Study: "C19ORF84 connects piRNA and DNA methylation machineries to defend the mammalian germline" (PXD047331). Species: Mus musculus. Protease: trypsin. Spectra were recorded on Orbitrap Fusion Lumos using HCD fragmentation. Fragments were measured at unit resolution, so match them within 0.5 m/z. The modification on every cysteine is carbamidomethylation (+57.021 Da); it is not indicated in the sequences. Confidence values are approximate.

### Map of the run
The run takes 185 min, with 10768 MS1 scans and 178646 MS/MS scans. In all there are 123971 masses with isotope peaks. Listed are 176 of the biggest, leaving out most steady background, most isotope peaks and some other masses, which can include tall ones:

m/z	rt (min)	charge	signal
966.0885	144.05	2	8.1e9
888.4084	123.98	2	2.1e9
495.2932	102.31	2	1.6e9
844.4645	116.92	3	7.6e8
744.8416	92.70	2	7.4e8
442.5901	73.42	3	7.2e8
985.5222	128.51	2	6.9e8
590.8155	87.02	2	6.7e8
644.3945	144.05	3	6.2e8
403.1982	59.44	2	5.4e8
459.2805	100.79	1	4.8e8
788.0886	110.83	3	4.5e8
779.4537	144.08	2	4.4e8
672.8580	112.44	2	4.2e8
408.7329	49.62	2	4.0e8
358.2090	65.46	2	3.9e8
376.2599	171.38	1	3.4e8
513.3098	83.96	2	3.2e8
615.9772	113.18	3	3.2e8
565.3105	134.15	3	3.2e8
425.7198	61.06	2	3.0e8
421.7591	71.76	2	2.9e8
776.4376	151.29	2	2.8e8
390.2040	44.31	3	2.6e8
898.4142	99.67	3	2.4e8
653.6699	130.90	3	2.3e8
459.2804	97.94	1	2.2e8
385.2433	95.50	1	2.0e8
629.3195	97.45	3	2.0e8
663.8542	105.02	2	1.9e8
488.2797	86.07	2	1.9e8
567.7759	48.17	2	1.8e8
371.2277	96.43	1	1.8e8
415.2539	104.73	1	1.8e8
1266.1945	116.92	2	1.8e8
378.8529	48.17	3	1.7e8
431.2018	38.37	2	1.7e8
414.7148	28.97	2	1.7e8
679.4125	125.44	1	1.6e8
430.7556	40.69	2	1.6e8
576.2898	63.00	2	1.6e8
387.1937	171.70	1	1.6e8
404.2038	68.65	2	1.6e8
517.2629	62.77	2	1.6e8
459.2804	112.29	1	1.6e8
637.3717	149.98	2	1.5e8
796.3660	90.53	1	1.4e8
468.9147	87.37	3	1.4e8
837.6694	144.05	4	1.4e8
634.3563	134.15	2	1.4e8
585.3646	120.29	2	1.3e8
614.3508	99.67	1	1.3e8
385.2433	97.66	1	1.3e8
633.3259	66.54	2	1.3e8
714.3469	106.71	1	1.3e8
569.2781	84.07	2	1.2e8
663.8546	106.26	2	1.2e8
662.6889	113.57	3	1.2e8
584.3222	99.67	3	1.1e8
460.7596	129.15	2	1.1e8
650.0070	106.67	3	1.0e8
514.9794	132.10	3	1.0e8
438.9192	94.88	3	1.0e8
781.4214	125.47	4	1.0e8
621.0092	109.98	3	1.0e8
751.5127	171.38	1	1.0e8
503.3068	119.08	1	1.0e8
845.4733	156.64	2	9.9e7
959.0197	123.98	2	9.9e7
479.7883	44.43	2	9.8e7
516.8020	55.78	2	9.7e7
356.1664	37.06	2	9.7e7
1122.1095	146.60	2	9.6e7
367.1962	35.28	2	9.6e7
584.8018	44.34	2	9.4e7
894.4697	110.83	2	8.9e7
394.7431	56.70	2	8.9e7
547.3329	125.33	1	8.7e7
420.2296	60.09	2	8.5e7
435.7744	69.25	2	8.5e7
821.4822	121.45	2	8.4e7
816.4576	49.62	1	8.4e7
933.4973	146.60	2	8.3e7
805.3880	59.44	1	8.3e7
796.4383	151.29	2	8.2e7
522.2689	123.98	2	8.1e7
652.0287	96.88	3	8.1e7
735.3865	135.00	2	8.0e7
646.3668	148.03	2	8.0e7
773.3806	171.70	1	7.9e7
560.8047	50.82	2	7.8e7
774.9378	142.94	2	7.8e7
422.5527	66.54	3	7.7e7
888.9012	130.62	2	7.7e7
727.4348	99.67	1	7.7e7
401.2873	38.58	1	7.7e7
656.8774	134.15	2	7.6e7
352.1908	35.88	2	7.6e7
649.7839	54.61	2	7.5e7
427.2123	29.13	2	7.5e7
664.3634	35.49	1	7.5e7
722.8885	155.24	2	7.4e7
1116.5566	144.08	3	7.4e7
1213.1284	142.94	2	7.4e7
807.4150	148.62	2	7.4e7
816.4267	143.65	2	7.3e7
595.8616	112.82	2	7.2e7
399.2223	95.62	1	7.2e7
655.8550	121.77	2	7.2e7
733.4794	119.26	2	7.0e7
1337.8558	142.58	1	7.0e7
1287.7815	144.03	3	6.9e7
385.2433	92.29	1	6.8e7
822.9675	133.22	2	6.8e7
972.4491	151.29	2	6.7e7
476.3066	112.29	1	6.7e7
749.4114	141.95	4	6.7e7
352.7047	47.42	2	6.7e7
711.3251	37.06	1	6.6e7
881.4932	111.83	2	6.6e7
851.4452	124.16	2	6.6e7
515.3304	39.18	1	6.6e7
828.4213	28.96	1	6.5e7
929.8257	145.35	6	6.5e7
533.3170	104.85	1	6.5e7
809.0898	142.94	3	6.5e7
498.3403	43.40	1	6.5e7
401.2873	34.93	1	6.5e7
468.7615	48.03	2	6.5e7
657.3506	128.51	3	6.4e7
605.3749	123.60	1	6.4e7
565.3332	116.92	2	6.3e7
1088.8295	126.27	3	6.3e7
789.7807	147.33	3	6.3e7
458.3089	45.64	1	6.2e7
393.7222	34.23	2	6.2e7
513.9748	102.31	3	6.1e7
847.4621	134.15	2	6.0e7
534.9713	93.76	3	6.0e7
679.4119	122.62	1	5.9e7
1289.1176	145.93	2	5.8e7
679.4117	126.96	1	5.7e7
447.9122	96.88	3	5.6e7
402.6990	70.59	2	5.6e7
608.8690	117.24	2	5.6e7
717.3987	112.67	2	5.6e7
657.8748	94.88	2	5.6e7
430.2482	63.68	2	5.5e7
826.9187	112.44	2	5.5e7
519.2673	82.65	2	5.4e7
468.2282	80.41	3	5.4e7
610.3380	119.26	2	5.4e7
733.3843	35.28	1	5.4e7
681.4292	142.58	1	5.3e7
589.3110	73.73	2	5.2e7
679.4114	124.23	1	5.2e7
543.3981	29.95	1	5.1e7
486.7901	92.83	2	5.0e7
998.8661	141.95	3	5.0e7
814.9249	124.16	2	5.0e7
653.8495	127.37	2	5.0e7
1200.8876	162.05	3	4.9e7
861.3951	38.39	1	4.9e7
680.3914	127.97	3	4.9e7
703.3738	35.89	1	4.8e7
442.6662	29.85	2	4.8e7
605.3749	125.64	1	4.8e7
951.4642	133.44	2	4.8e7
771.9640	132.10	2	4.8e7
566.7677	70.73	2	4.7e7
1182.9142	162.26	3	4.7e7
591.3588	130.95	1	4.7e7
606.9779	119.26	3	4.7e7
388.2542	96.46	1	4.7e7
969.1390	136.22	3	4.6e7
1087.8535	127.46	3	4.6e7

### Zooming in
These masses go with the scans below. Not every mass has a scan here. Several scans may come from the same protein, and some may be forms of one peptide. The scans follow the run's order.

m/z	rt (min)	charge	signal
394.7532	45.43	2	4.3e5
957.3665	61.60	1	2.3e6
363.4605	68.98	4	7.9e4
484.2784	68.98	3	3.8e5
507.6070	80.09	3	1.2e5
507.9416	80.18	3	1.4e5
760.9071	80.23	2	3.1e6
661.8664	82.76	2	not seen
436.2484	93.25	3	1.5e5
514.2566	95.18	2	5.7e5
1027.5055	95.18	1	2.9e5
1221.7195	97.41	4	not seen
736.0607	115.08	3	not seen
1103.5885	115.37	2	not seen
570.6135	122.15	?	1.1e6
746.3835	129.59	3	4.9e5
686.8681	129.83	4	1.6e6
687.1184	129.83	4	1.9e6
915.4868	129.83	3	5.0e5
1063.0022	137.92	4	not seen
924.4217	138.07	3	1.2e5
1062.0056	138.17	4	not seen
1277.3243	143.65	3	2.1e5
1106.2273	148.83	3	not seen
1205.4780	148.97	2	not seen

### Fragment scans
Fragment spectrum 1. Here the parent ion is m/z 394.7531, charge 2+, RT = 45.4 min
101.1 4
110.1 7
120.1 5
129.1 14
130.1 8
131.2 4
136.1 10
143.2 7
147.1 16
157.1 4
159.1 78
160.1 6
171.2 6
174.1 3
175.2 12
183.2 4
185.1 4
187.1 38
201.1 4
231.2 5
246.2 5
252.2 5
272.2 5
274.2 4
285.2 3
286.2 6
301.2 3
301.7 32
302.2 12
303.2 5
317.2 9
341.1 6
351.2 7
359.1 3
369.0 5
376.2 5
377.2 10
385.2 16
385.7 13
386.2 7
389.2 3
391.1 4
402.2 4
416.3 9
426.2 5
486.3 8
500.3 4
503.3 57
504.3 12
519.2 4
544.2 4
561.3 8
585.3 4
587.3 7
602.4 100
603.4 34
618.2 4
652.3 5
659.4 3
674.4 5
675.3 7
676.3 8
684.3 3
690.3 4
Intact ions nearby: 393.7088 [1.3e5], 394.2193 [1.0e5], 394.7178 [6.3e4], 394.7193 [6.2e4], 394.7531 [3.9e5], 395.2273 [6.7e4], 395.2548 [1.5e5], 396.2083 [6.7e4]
Peptide candidates: {"SVVSLKR": 0.99}
Fragment assignments:
175.2  y1+
303.2  y2+
416.3  y3+
503.3  y4+
602.4  y5+
301.7  y5++
187.1  b2+
157.1  y1-H2O+
285.2  y2-H2O+
159.1  a2+
385.7  prec-H2O++
504.3  y4+ iso1
603.4  y5+ iso1

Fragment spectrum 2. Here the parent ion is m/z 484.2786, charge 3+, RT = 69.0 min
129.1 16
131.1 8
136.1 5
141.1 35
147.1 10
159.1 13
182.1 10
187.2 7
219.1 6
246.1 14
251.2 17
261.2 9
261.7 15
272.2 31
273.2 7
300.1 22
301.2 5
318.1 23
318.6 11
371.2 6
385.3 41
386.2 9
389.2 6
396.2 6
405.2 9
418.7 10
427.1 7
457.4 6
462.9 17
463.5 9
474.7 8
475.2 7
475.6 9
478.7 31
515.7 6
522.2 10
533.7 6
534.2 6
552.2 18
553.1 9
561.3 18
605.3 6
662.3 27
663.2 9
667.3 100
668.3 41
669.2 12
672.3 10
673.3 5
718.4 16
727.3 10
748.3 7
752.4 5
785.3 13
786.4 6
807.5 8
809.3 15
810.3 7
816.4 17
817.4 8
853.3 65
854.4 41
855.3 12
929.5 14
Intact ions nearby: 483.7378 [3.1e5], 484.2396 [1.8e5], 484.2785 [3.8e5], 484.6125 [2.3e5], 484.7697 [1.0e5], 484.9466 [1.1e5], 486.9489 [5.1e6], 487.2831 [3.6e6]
Peptide candidates: {"KAM(+15.99)VVVGDLHPLR": 0.99}
Fragment assignments:
385.3  y3+
522.2  y4+
261.7  y4++
318.1  y5++
807.5  y7+
662.3  y12++
816.4  b8+
929.5  b9+
533.7  b10++
182.1  b2-H2O+
386.2  y3+ iso1
817.4  b8+ iso1

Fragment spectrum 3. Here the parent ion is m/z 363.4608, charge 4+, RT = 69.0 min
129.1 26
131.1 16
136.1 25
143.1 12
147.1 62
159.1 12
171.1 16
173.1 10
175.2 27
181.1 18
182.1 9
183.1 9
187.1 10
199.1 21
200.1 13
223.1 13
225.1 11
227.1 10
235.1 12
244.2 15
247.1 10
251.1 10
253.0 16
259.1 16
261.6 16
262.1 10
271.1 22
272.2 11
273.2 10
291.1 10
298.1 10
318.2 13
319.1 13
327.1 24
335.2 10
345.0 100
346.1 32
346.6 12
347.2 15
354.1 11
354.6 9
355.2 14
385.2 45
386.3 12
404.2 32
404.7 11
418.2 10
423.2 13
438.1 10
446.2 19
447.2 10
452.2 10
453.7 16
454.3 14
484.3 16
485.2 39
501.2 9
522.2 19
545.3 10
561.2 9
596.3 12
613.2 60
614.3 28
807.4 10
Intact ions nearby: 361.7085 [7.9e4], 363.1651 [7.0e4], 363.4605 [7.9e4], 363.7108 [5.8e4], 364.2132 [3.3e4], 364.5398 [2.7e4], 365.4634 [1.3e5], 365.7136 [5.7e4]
Same neutral mass as scan 2, at another charge and at about the same time. Recurring here: that scan's y3+, y4+ and y7+.
Peptide candidates: {"KAM(+15.99)VVVGDLHPLR": 0.99}
Fragment assignments:
175.2  y1+
385.2  y3+
522.2  y4+
807.4  y7+
404.2  y7++
453.7  y8++
446.2  b4+
545.3  b5+
183.1  b2-NH3+
386.3  y3+ iso1

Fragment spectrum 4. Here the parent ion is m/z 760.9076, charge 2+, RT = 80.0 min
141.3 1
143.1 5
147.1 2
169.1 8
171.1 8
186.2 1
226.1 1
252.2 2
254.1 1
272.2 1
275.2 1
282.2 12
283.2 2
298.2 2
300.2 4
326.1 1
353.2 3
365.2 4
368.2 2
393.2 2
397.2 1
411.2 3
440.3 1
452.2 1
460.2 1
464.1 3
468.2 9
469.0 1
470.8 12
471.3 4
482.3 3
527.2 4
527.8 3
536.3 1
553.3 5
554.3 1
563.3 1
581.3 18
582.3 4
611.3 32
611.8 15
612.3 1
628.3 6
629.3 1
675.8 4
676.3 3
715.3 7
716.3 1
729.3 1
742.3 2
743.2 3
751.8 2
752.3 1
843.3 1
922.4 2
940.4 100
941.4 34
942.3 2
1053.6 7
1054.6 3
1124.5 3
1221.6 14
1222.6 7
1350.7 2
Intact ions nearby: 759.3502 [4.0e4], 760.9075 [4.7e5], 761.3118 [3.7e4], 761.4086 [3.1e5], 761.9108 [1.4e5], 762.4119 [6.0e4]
Peptide candidates: {"AVEPALPQSPAGGAGAK": 0.99}
Fragment assignments:
147.1  y1+
275.2  y3+
460.2  y6+
628.3  y8+
715.3  y9+
940.4  y11+
470.8  y11++
1053.6  y12+
527.2  y12++
1124.5  y13+
1221.6  y14+
611.3  y14++
1350.7  y15+
675.8  y15++
171.1  b2+
300.2  b3+
468.2  b5+
581.3  b6+
922.4  y11-H2O+
282.2  b3-H2O+
143.1  a2+
553.3  a6+
469.0  b5+ iso1
582.3  b6+ iso1
629.3  y8+ iso1
716.3  y9+ iso1
941.4  y11+ iso1
1054.6  y12+ iso1
1222.6  y14+ iso1

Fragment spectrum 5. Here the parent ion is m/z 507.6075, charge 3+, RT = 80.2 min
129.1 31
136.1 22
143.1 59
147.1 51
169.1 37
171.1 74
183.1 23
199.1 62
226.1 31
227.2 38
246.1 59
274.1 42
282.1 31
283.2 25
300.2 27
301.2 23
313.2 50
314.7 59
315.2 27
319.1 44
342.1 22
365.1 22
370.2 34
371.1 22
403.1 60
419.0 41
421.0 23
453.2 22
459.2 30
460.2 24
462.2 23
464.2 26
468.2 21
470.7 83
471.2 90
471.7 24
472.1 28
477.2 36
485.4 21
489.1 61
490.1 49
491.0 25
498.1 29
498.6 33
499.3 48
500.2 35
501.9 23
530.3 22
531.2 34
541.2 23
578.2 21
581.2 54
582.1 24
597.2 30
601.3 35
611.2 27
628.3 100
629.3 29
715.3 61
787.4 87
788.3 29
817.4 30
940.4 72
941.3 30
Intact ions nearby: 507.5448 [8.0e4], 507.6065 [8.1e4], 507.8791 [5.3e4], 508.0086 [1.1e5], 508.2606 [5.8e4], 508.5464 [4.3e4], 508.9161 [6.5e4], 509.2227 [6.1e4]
The same neutral mass as scan 4, at another charge and at about the same time. The peaks in common include scan 4's b5+, b6+, y1+, y6+, y8+, y9+, y11+ and y11++.
Peptide candidates: {"AVEPALPQSPAGGAGAK": 0.99}
Fragment assignments:
147.1  y1+
403.1  y5+
460.2  y6+
531.2  y7+
628.3  y8+
314.7  y8++
715.3  y9+
940.4  y11+
471.2  y11++
171.1  b2+
300.2  b3+
468.2  b5+
581.2  b6+
282.1  b3-H2O+
143.1  a2+
501.9  prec-H2O+++
582.1  b6+ iso1
629.3  y8+ iso1
941.3  y11+ iso1

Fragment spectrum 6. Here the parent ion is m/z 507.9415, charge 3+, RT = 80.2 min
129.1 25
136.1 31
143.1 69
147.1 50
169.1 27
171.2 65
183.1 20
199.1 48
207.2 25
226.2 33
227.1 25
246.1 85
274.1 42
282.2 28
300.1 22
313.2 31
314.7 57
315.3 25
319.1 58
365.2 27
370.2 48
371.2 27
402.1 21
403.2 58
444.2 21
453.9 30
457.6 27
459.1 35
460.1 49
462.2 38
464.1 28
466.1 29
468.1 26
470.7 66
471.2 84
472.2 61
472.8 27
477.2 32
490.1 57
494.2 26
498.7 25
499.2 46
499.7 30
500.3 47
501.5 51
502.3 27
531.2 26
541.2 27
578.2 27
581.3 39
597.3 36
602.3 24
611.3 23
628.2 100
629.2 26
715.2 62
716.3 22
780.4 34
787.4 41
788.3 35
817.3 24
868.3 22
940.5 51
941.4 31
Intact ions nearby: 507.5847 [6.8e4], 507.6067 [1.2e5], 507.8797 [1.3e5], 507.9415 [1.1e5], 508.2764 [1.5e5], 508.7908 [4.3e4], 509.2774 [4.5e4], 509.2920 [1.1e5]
Peptide candidates: {"AVEPALPQSPAGGAGAK picked at isotope +1": 0.99}
Fragment assignments:
147.1  y1+
403.2  y5+
460.1  y6+
531.2  y7+
628.2  y8+
314.7  y8++
715.2  y9+
940.5  y11+
471.2  y11++
171.2  b2+
300.1  b3+
468.1  b5+
581.3  b6+
282.2  b3-H2O+
143.1  a2+
611.3  y14++ or y8-NH3+
501.5  prec-H2O+++
629.2  y8+ iso1
716.3  y9+ iso1
941.4  y11+ iso1

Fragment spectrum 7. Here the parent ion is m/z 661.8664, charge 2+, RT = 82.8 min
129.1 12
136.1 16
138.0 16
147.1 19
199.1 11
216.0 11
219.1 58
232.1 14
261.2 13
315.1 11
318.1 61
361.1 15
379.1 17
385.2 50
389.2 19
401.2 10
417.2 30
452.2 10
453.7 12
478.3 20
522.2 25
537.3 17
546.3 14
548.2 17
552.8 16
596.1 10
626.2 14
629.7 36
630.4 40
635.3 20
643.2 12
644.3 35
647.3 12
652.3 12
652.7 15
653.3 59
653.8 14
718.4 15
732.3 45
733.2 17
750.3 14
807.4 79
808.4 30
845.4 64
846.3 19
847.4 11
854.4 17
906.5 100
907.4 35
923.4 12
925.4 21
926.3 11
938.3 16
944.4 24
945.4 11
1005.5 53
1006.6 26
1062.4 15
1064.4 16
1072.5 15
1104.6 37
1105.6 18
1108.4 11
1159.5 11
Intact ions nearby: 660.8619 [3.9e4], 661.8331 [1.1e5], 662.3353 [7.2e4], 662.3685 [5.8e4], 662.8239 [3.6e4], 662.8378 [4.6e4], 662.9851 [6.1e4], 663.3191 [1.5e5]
Relative to scan 2, this peptide measures about 128.10 Da lighter. Recurring here: that scan's y3+, y4+ and y7+.
Peptide candidates: {"AM(+15.99)VVVGDLHPLR": 0.99}
Fragment assignments:
385.2  y3+
522.2  y4+
635.3  y5+
750.3  y6+
807.4  y7+
906.5  y8+
453.7  y8++
1005.5  y9+
1104.6  y10+
552.8  y10++
219.1  b2+
318.1  b3+
417.2  b4+
938.3  b9+
389.2  a4+
653.3  prec-H2O++
808.4  y7+ iso1
907.4  y8+ iso1
1006.6  y9+ iso1
1105.6  y10+ iso1

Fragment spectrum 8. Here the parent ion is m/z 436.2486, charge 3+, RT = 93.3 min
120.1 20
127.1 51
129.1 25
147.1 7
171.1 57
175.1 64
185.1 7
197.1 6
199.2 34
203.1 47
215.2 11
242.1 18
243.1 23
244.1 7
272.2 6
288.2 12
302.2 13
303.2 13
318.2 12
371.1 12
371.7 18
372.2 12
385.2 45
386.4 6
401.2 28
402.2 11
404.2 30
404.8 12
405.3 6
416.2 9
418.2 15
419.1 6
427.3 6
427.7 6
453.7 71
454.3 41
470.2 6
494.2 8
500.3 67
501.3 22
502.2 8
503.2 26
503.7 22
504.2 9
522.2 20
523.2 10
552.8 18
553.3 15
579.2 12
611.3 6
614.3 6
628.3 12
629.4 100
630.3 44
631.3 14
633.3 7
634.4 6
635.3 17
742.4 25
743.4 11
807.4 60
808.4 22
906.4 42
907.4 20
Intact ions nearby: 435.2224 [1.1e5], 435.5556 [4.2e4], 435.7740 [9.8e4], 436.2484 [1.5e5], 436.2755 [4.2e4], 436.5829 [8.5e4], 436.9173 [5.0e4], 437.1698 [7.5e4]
Against scan 7, the neutral mass is about 15.99 Da lighter. The peaks in common include scan 7's y3+, y4+, y5+, y7+, y8+, y8++ and y10++. Shifted by that mass: that scan's b2+ to 203.1, b3+ to 302.2, b4+ to 401.2.
Peptide candidates: {"AMVVVGDLHPLR": 0.99}
Fragment assignments:
175.1  y1+
288.2  y2+
385.2  y3+
522.2  y4+
635.3  y5+
318.2  y5++
807.4  y7+
404.2  y7++
906.4  y8+
453.7  y8++
303.2  y8+++
503.2  y9++
552.8  y10++
203.1  b2+
302.2  b3+
401.2  b4+
500.3  b5+
494.2  y9-H2O++
185.1  b2-H2O+
386.4  y3+ iso1
501.3  b5+ iso1
808.4  y7+ iso1
907.4  y8+ iso1

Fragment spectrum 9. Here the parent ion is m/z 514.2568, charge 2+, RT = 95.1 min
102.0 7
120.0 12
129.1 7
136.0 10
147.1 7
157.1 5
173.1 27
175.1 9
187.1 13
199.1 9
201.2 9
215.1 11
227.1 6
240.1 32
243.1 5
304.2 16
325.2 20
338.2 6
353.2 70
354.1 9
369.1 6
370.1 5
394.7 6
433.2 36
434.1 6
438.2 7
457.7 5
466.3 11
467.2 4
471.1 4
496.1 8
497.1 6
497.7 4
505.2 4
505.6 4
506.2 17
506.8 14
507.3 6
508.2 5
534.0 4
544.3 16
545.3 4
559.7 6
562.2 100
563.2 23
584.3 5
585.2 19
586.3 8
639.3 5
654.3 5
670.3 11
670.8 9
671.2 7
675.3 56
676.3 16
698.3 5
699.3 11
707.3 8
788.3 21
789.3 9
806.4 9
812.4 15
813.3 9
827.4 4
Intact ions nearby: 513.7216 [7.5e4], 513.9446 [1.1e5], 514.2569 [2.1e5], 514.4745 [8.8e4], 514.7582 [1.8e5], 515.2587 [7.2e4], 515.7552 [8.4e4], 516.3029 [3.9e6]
Peptide candidates: {"(-17.03)-QQLLEEER": 0.99}
Fragment assignments:
175.1  y1+
304.2  y2+
433.2  y3+
562.2  y4+
675.3  y5+
338.2  y5++
788.3  y6+
394.7  y6++
240.1  b2+
353.2  b3+
466.3  b4+
157.1  y1-H2O+
544.3  y4-H2O+
707.3  b6-NH3+
325.2  a3+
505.2  prec-H2O++
354.1  b3+ iso1
434.1  y3+ iso1
467.2  b4+ iso1
545.3  y4-H2O+ iso1
563.2  y4+ iso1
676.3  y5+ iso1
789.3  y6+ iso1

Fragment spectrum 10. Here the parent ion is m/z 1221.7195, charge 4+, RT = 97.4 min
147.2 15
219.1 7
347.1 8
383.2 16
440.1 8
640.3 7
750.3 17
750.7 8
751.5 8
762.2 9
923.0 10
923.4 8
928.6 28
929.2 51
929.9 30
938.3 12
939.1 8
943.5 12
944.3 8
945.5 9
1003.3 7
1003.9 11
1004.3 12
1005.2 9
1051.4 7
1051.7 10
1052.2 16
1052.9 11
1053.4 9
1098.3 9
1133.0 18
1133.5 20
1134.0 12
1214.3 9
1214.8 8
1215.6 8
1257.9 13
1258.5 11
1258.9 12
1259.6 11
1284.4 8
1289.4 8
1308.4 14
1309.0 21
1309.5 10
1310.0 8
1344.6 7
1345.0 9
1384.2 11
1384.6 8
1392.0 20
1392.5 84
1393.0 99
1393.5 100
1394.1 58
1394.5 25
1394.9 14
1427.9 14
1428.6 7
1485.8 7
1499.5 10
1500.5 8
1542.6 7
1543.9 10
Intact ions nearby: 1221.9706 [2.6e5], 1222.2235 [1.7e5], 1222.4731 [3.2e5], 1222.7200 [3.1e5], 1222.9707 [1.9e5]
Peptide candidates: no confident match

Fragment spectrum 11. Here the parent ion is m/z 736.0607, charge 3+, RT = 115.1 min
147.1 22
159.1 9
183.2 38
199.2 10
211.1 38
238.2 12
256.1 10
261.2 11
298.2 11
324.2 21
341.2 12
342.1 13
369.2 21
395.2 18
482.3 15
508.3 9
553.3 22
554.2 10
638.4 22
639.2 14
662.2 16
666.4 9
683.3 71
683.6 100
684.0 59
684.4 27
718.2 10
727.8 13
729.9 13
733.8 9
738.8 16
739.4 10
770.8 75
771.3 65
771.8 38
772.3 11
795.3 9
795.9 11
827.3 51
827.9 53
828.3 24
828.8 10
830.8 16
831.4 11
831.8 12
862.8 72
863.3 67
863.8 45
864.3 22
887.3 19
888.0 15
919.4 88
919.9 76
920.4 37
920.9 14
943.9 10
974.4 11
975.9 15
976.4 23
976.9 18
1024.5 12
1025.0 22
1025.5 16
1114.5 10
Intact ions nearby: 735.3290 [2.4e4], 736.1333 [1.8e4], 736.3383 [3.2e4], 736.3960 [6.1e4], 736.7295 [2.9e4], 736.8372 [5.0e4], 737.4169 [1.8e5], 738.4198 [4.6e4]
Peptide candidates: {"ASPLLAIGQQLAHQM(+15.99)QLEGGK": 0.90}
Fragment assignments:
147.1  y1+
261.2  y3+
1114.5  y10+
770.8  y14++
827.9  y15++
862.8  y16++
919.4  y17++
976.4  y18++
1025.0  y19++
683.6  y19+++
159.1  b2+
256.1  b3+
369.2  b4+
482.3  b5+
553.3  b6+
666.4  b7+
1025.5  y9-H2O+
341.2  a4+
554.2  b6+ iso1

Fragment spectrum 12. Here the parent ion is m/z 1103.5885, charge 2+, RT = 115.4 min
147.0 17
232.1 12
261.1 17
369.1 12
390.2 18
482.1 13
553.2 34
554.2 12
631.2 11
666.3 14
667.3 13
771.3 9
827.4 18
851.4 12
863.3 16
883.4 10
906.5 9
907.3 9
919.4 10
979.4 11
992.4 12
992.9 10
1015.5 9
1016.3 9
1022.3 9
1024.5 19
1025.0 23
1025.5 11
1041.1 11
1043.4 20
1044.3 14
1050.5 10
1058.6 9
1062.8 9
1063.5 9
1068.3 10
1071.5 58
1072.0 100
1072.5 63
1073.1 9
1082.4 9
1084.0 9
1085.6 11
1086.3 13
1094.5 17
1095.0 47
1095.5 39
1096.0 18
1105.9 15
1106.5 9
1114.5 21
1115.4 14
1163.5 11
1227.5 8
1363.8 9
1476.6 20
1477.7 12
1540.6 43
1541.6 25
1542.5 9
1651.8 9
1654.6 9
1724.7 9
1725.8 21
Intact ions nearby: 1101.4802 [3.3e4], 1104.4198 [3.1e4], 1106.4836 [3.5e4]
The same neutral mass as scan 11, at another charge and at about the same time. The peaks in common include scan 11's y1+, y3+, y10+, y14++, y15++, y16++, y17++ and y19++.
Peptide candidates: {"ASPLLAIGQQLAHQM(+15.99)QLEGGK": 0.99}
Fragment assignments:
147.0  y1+
261.1  y3+
390.2  y4+
631.2  y6+
906.5  y8+
1043.4  y9+
1114.5  y10+
1227.5  y11+
1540.6  y14+
771.3  y14++
827.4  y15++
1724.7  y16+
863.3  y16++
919.4  y17++
1025.0  y19++
369.1  b4+
553.2  b6+
666.3  b7+
851.4  b9+
979.4  b10+
1163.5  b12+
1095.0  prec-H2O++
1095.5  prec-NH3++
554.2  b6+ iso1
1044.3  y9+ iso1
1115.4  y10+ iso1
1541.6  y14+ iso1

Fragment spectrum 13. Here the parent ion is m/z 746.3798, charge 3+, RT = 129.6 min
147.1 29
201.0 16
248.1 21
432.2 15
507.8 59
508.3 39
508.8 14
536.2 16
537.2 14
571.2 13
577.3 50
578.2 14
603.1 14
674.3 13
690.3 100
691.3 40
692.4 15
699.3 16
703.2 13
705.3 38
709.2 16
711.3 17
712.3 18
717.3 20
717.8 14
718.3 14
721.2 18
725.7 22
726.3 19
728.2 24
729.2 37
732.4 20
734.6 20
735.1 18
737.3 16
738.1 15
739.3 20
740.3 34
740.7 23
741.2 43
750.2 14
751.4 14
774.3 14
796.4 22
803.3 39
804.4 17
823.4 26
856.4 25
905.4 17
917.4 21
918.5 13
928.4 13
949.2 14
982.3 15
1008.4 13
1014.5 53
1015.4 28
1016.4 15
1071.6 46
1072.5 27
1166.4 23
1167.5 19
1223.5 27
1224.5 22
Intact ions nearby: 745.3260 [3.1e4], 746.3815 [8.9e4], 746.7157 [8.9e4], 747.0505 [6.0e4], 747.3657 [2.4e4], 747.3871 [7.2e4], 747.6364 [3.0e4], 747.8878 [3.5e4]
Peptide candidates: {"KIW(+3.99)CFGPDGTGPNILTDITK": 0.85}
Fragment assignments:
147.1  y1+
248.1  y2+
577.3  y5+
690.3  y6+
803.3  y7+
917.4  y8+
1014.5  y9+
507.8  y9++
1071.6  y10+
536.2  y10++
823.4  y16++
432.2  b3+
739.3  b5+
796.4  b6+
1008.4  b8+
1166.4  b10+
1223.5  b11+
717.8  b13++
774.3  b14++
711.3  a5+
740.3  prec-H2O+++
578.2  y5+ iso1
691.3  y6+ iso1
804.4  y7+ iso1
918.5  y8+ iso1
1015.4  y9+ iso1
1072.5  y10+ iso1
1167.5  b10+ iso1
1224.5  b11+ iso1

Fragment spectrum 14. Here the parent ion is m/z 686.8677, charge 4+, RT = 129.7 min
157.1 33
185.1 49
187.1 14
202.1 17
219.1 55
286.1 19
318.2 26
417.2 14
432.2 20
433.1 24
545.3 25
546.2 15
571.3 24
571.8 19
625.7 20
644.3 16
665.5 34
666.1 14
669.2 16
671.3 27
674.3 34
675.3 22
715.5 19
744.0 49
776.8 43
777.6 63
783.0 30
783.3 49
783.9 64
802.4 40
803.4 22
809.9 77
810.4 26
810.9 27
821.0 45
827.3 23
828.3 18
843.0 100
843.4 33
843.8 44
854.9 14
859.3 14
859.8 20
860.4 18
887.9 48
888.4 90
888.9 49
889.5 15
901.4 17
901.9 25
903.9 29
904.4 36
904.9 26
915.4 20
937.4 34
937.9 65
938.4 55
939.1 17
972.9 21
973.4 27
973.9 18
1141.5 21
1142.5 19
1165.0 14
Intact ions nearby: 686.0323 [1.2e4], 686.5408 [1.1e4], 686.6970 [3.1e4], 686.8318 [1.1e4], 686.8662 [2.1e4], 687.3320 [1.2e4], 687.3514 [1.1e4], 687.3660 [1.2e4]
Relative to scan 7, this peptide measures about 1421.72 Da heavier. Shared peaks include that scan's b2+, b3+, b4+ and b9+. Shifted by that mass, divided by the ion's charge: scan 7's y8++ to 1165.0 (y21++ here).
Peptide candidates: {"AM(+15.99)VVVGDLHPLRDALPELQELEAGR": 0.99}
Fragment assignments:
432.2  y4+
545.3  y5+
674.3  y6+
802.4  y7+
915.4  y8+
1141.5  y10+
904.4  y16++
972.9  y17++
744.0  y20+++
1165.0  y21++
776.8  y21+++
809.9  y22+++
843.0  y23+++
219.1  b2+
318.2  b3+
417.2  b4+
938.4  b9+
157.1  y1-H2O+
286.1  y3-NH3+
803.4  y7+ iso1
1142.5  y10+ iso1

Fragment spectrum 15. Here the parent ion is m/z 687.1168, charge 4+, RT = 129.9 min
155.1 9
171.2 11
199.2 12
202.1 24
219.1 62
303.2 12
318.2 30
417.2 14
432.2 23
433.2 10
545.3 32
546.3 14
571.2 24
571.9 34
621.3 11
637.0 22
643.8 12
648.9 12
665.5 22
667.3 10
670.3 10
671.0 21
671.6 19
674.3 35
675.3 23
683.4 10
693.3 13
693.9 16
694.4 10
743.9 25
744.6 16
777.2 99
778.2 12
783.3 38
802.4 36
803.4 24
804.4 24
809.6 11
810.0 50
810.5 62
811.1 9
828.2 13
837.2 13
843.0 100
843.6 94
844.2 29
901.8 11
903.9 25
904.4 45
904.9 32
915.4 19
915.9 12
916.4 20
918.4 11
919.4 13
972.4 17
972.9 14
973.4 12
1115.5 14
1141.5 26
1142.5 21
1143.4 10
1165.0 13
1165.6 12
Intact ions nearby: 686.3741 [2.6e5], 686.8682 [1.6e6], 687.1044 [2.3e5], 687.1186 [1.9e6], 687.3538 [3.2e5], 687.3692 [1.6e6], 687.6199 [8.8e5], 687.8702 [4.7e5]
Peptide candidates: {"AM(+15.99)VVVGDLHPLRDALPELQELEAGR picked at isotope +1": 0.70, "AM(+15.99)VVVGDLHPLRDALPELQ(+0.98)ELEAGR": 0.25}
The extra dalton could be deamidation or an isotope peak.
Fragment assignments, assuming the first:
303.2  y3+
432.2  y4+
545.3  y5+
674.3  y6+
802.4  y7+
1141.5  y10+
904.4  y16++
810.0  y22+++
843.0  y23+++
219.1  b2+
318.2  b3+
417.2  b4+
670.3  b7-H2O+
783.3  b8-H2O+
643.8  b12-H2O++
915.4  y8+ or b17++
972.4  y17++ or b18++
546.3  y5+ iso1
803.4  y7+ iso1
1142.5  y10+ iso1

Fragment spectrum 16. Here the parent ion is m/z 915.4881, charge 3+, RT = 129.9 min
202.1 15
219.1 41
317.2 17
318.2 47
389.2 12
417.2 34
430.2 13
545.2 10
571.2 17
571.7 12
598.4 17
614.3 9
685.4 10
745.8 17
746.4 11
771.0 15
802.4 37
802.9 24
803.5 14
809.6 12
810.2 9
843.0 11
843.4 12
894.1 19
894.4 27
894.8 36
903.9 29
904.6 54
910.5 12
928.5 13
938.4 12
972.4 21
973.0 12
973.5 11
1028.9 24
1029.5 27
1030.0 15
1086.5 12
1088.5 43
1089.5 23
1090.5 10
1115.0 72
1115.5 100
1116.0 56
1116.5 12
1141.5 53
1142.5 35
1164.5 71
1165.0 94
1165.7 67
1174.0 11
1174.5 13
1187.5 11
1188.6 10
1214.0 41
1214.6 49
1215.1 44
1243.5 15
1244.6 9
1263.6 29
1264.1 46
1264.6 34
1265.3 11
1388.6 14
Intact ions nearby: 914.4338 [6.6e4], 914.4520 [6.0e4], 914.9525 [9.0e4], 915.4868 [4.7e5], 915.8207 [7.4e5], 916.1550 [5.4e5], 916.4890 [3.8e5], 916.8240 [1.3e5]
Same neutral mass as scan 14, at another charge and at about the same time. Shared peaks include scan 14's b3+, b4+, b9+, y5+, y7+, y10+, y17++ and y21++.
Peptide candidates: {"AM(+15.99)VVVGDLHPLRDALPELQELEAGR": 0.90}
Fragment assignments:
545.2  y5+
802.4  y7+
1141.5  y10+
903.9  y16++
973.0  y17++
1029.5  y18++
1086.5  y19++
1115.5  y20++
1165.0  y21++
1214.6  y22++
1264.1  y23++
219.1  b2+
318.2  b3+
417.2  b4+
938.4  b9+
745.8  b14++
802.9  b15++
389.2  a4+
910.5  a9+
1142.5  y10+ iso1

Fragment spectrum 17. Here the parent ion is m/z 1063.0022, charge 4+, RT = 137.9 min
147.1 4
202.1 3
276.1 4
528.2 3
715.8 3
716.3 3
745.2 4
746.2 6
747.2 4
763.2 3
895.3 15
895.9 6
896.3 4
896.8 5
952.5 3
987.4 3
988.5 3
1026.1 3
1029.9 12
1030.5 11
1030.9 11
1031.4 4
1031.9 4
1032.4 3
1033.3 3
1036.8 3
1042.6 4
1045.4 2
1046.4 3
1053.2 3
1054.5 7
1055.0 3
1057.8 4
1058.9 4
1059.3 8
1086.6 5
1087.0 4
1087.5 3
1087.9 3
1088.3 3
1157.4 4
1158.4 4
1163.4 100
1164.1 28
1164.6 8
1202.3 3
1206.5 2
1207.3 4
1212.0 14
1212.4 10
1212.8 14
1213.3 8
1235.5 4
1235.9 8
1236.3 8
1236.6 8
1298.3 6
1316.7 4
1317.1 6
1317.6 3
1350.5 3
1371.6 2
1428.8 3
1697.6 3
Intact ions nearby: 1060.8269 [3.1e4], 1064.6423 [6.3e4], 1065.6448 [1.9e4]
Peptide candidates: {"SNTGGQAFPQCVFDHW(+3.99)QILPGDPFDNSSRPSQVVAETR": 0.35}
Fragment assignments:
276.1  y2+
1316.7  y12+
895.3  y16++
1029.9  y19++
1086.6  y20++
1207.3  y22++
1163.4  y30+++
1212.0  y31+++
1235.9  y32+++
202.1  b2+
763.2  b8+
988.5  b10+
1212.8  y11-NH3+
528.2  b6-NH3+
745.2  b8-H2O+
746.2  b8-NH3+
1164.1  b21-H2O++
747.2  b8-NH3+ iso1

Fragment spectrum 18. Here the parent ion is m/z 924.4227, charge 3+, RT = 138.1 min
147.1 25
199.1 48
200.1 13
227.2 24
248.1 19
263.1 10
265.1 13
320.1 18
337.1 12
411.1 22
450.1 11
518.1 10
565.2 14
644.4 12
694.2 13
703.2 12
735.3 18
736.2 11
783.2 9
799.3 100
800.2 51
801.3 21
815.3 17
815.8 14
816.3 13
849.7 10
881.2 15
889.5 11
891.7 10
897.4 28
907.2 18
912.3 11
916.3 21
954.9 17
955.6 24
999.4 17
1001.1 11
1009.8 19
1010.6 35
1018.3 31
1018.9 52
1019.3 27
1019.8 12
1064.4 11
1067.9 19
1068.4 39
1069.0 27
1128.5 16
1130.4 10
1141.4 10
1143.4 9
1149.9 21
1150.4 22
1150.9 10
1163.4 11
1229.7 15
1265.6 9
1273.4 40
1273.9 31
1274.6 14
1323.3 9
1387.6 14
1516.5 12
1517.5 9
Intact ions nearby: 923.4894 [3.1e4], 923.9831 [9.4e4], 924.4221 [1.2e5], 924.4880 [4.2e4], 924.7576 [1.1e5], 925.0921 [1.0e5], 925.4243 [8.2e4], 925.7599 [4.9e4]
Peptide candidates: {"LLSCYVQDYLECVESLPHDM(+15.99)QR": 0.99}
Fragment assignments:
450.1  y3+
565.2  y4+
799.3  y6+
912.3  y7+
999.4  y8+
1128.5  y9+
1387.6  y11+
694.2  y11++
1516.5  y12+
815.3  y13++
897.4  y14++
954.9  y15++
1018.9  y16++
1068.4  y17++
1149.9  y18++
1229.7  y19++
1273.4  y20++
227.2  b2+
199.1  a2+
800.2  y6+ iso1
1517.5  y12+ iso1

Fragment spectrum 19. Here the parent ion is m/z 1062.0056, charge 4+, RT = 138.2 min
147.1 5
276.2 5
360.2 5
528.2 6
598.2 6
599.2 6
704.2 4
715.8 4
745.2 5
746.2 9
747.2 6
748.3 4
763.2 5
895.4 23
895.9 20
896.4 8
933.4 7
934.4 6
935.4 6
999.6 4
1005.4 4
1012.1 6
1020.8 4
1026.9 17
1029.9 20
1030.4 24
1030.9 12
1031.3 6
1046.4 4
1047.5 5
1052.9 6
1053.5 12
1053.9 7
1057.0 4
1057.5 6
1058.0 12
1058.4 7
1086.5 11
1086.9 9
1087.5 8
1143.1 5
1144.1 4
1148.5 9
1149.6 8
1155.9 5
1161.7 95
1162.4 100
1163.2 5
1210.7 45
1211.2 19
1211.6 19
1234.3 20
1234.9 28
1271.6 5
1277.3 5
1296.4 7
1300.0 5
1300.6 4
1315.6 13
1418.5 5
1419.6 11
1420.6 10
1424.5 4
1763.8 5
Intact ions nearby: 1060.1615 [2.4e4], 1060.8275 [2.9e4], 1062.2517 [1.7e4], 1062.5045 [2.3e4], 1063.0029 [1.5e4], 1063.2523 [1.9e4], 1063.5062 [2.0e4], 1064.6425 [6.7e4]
Peptide candidates: {"SNTGGQAFPQCVFDHWQILPGDPFDNSSRPSQVVAETR": 0.90}
Fragment assignments:
276.2  y2+
715.8  y13++
895.4  y16++
1030.4  y19++
1161.7  y30+++
1210.7  y31+++
1234.3  y32+++
360.2  b4+
763.2  b8+
1148.5  b11+
528.2  b6-NH3+
598.2  b7-H2O+
745.2  b8-H2O+
746.2  b8-NH3+
1086.5  y20++ or y28+++
1162.4  b21-H2O++ or b21-NH3++
1057.5  prec-H2O++++
1149.6  b11+ iso1

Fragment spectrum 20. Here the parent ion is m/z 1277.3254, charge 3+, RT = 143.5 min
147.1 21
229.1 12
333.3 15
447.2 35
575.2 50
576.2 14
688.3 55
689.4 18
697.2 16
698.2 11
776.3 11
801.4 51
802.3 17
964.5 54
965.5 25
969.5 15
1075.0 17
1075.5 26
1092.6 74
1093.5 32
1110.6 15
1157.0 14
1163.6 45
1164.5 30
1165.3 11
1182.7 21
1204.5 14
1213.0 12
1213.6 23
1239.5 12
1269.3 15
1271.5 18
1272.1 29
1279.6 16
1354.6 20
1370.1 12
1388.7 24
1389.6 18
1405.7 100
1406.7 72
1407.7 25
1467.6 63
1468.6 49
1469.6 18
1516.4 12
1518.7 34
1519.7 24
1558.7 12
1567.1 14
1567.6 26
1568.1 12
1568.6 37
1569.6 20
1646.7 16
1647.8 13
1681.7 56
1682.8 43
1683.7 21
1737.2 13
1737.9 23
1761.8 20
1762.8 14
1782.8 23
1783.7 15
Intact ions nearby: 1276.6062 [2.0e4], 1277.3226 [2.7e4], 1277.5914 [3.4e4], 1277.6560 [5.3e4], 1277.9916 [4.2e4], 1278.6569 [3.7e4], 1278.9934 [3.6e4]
Peptide candidates: {"IDEPLEGSEDRIITITGTQDQIQNAQYLLQNSVK": 0.99}
Fragment assignments:
147.1  y1+
333.3  y3+
447.2  y4+
575.2  y5+
688.3  y6+
801.4  y7+
964.5  y8+
1163.6  y10+
1405.7  y12+
1518.7  y13+
1646.7  y14+
1761.8  y15+
1075.0  y19++
1567.6  y28++
1737.2  y31++
697.2  b6+
1354.6  b12+
1467.6  b13+
1568.6  b14+
1681.7  b15+
1782.8  b16+
1157.0  b21++
1213.0  b22++
1370.1  b25++
1388.7  y12-NH3+
229.1  b2+ or y2-NH3+
1092.6  y9+ or b20++
1204.5  b22-NH3++ or b22-H2O++
1271.5  prec-H2O+++
576.2  y5+ iso1
689.4  y6+ iso1
802.3  y7+ iso1
965.5  y8+ iso1
1164.5  y10+ iso1
1389.6  y12-NH3+ iso1
1406.7  y12+ iso1
1468.6  b13+ iso1
1519.7  y13+ iso1
1569.6  b14+ iso1
1647.8  y14+ iso1
1682.8  b15+ iso1
1762.8  y15+ iso1
1783.7  b16+ iso1

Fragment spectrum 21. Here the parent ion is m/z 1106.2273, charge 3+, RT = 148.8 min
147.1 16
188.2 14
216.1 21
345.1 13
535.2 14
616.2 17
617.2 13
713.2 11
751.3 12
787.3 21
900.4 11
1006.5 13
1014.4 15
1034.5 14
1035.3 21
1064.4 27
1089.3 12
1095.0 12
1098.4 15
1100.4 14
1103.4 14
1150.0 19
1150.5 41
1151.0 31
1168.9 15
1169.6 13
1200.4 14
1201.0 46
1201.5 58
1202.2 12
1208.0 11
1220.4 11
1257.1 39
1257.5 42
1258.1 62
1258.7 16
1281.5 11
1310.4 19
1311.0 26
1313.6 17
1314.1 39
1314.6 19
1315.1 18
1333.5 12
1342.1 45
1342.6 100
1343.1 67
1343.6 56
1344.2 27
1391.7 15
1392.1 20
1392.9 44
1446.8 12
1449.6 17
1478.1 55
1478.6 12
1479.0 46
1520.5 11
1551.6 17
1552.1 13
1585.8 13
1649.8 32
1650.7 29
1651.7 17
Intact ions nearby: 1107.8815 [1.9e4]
Peptide candidates: {"NTFGDVGLLTGDVQLHPEASCLIM(+15.99)TTEILR": 0.90}
Fragment assignments:
1649.8  y14+
1014.4  y17++
1064.4  y18++
1150.5  y20++
1201.0  y21++
1257.5  y22++
1314.1  y23++
1342.6  y24++
1392.1  y25++
1478.1  y27++
1551.6  y28++
1034.5  y28+++
216.1  b2+
535.2  b5+
345.1  b3-H2O+
616.2  b6-H2O+
787.3  b8-NH3+
900.4  b9-NH3+
188.2  a2+
1449.6  y26++ or b27-H2O++
1100.4  prec-H2O+++
1650.7  y14+ iso1

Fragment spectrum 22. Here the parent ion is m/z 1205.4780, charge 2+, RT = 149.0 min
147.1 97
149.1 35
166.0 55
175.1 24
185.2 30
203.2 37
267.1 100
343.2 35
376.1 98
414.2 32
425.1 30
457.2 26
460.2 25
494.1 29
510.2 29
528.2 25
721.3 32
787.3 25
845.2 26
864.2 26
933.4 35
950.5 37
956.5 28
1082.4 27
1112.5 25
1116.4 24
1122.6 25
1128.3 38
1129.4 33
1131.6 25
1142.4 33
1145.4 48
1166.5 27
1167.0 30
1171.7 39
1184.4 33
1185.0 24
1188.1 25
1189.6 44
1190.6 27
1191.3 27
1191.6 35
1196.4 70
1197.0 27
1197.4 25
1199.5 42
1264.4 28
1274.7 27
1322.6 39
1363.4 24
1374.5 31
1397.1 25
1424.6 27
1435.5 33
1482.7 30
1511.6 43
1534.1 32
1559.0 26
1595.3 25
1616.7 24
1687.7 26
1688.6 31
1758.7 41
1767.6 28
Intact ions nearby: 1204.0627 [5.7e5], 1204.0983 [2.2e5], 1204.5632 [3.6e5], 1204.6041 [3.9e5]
Peptide candidates: {"AQPYDPNFYDETYDYGGFTM(+15.99)": 0.90}
Fragment assignments:
166.0  y1+
267.1  y2+
414.2  y3+
528.2  y5+
1199.5  y10+
460.2  b4+
933.4  b8+
510.2  y5-H2O+
1322.6  b11-H2O+
1424.6  b12-NH3+
1196.4  prec-H2O++

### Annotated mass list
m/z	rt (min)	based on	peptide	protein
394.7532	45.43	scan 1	SVVSLKR	Slx9
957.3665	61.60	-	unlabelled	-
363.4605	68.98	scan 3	KAM(+15.99)VVVGDLHPLR	Slx9
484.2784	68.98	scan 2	KAM(+15.99)VVVGDLHPLR	Slx9
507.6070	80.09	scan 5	AVEPALPQSPAGGAGAK	Slx9
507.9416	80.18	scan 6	AVEPALPQSPAGGAGAK picked at isotope +1	Slx9
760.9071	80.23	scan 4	AVEPALPQSPAGGAGAK	Slx9
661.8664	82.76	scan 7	AM(+15.99)VVVGDLHPLR	Slx9
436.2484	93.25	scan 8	AMVVVGDLHPLR	Slx9
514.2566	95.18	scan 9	(-17.03)-QQLLEEER	Slx9
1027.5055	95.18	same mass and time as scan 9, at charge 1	(-17.03)-QQLLEEER	Slx9
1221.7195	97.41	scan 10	unlabelled	-
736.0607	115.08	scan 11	ASPLLAIGQQLAHQM(+15.99)QLEGGK	Slx9
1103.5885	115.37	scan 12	ASPLLAIGQQLAHQM(+15.99)QLEGGK	Slx9
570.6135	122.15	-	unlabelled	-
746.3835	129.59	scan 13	KIW(+3.99)CFGPDGTGPNILTDITK	Eef2
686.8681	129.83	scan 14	AM(+15.99)VVVGDLHPLRDALPELQELEAGR	Slx9
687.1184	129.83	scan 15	AM(+15.99)VVVGDLHPLRDALPELQELEAGR picked at isotope +1 (uncertain)	Slx9
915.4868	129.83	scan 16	AM(+15.99)VVVGDLHPLRDALPELQELEAGR	Slx9
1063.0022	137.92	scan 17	SNTGGQAFPQCVFDHW(+3.99)QILPGDPFDNSSRPSQVVAETR (only a guess)	Eef2, if the peptide is right
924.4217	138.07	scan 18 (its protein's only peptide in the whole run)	LLSCYVQDYLECVESLPHDM(+15.99)QR	Ing2 (rests on one peptide)
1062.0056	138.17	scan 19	SNTGGQAFPQCVFDHWQILPGDPFDNSSRPSQVVAETR	Eef2
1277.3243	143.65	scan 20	IDEPLEGSEDRIITITGTQDQIQNAQYLLQNSVK	Hnrnpk
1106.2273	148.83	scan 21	NTFGDVGLLTGDVQLHPEASCLIM(+15.99)TTEILR	Skic2
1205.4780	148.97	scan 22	AQPYDPNFYDETYDYGGFTM(+15.99)	Hnrnpk

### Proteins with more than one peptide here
- Scans 1, 2, 3, 4, 5, 6, 7, 8, 9, 11, 12, 14, 15 and 16: 7 peptides of Ribosome biogenesis protein SLX9 homolog (Slx9, P58468). These scans cover residues 30-46, 76-82, 124-149, 176-183 and 197-217 of its 219 residues.
- Scans 13 and 19: 2 peptides of Elongation factor 2 (Eef2, P58252). These scans cover residues 648-667 and 802-839 of its 858 residues. Scan 17 may belong here too.
- Scans 20 and 22: 2 peptides of Heterogeneous nuclear ribonucleoprotein K (Hnrnpk, P61979). These scans cover residues 222-241 and 423-456 of its 463 residues.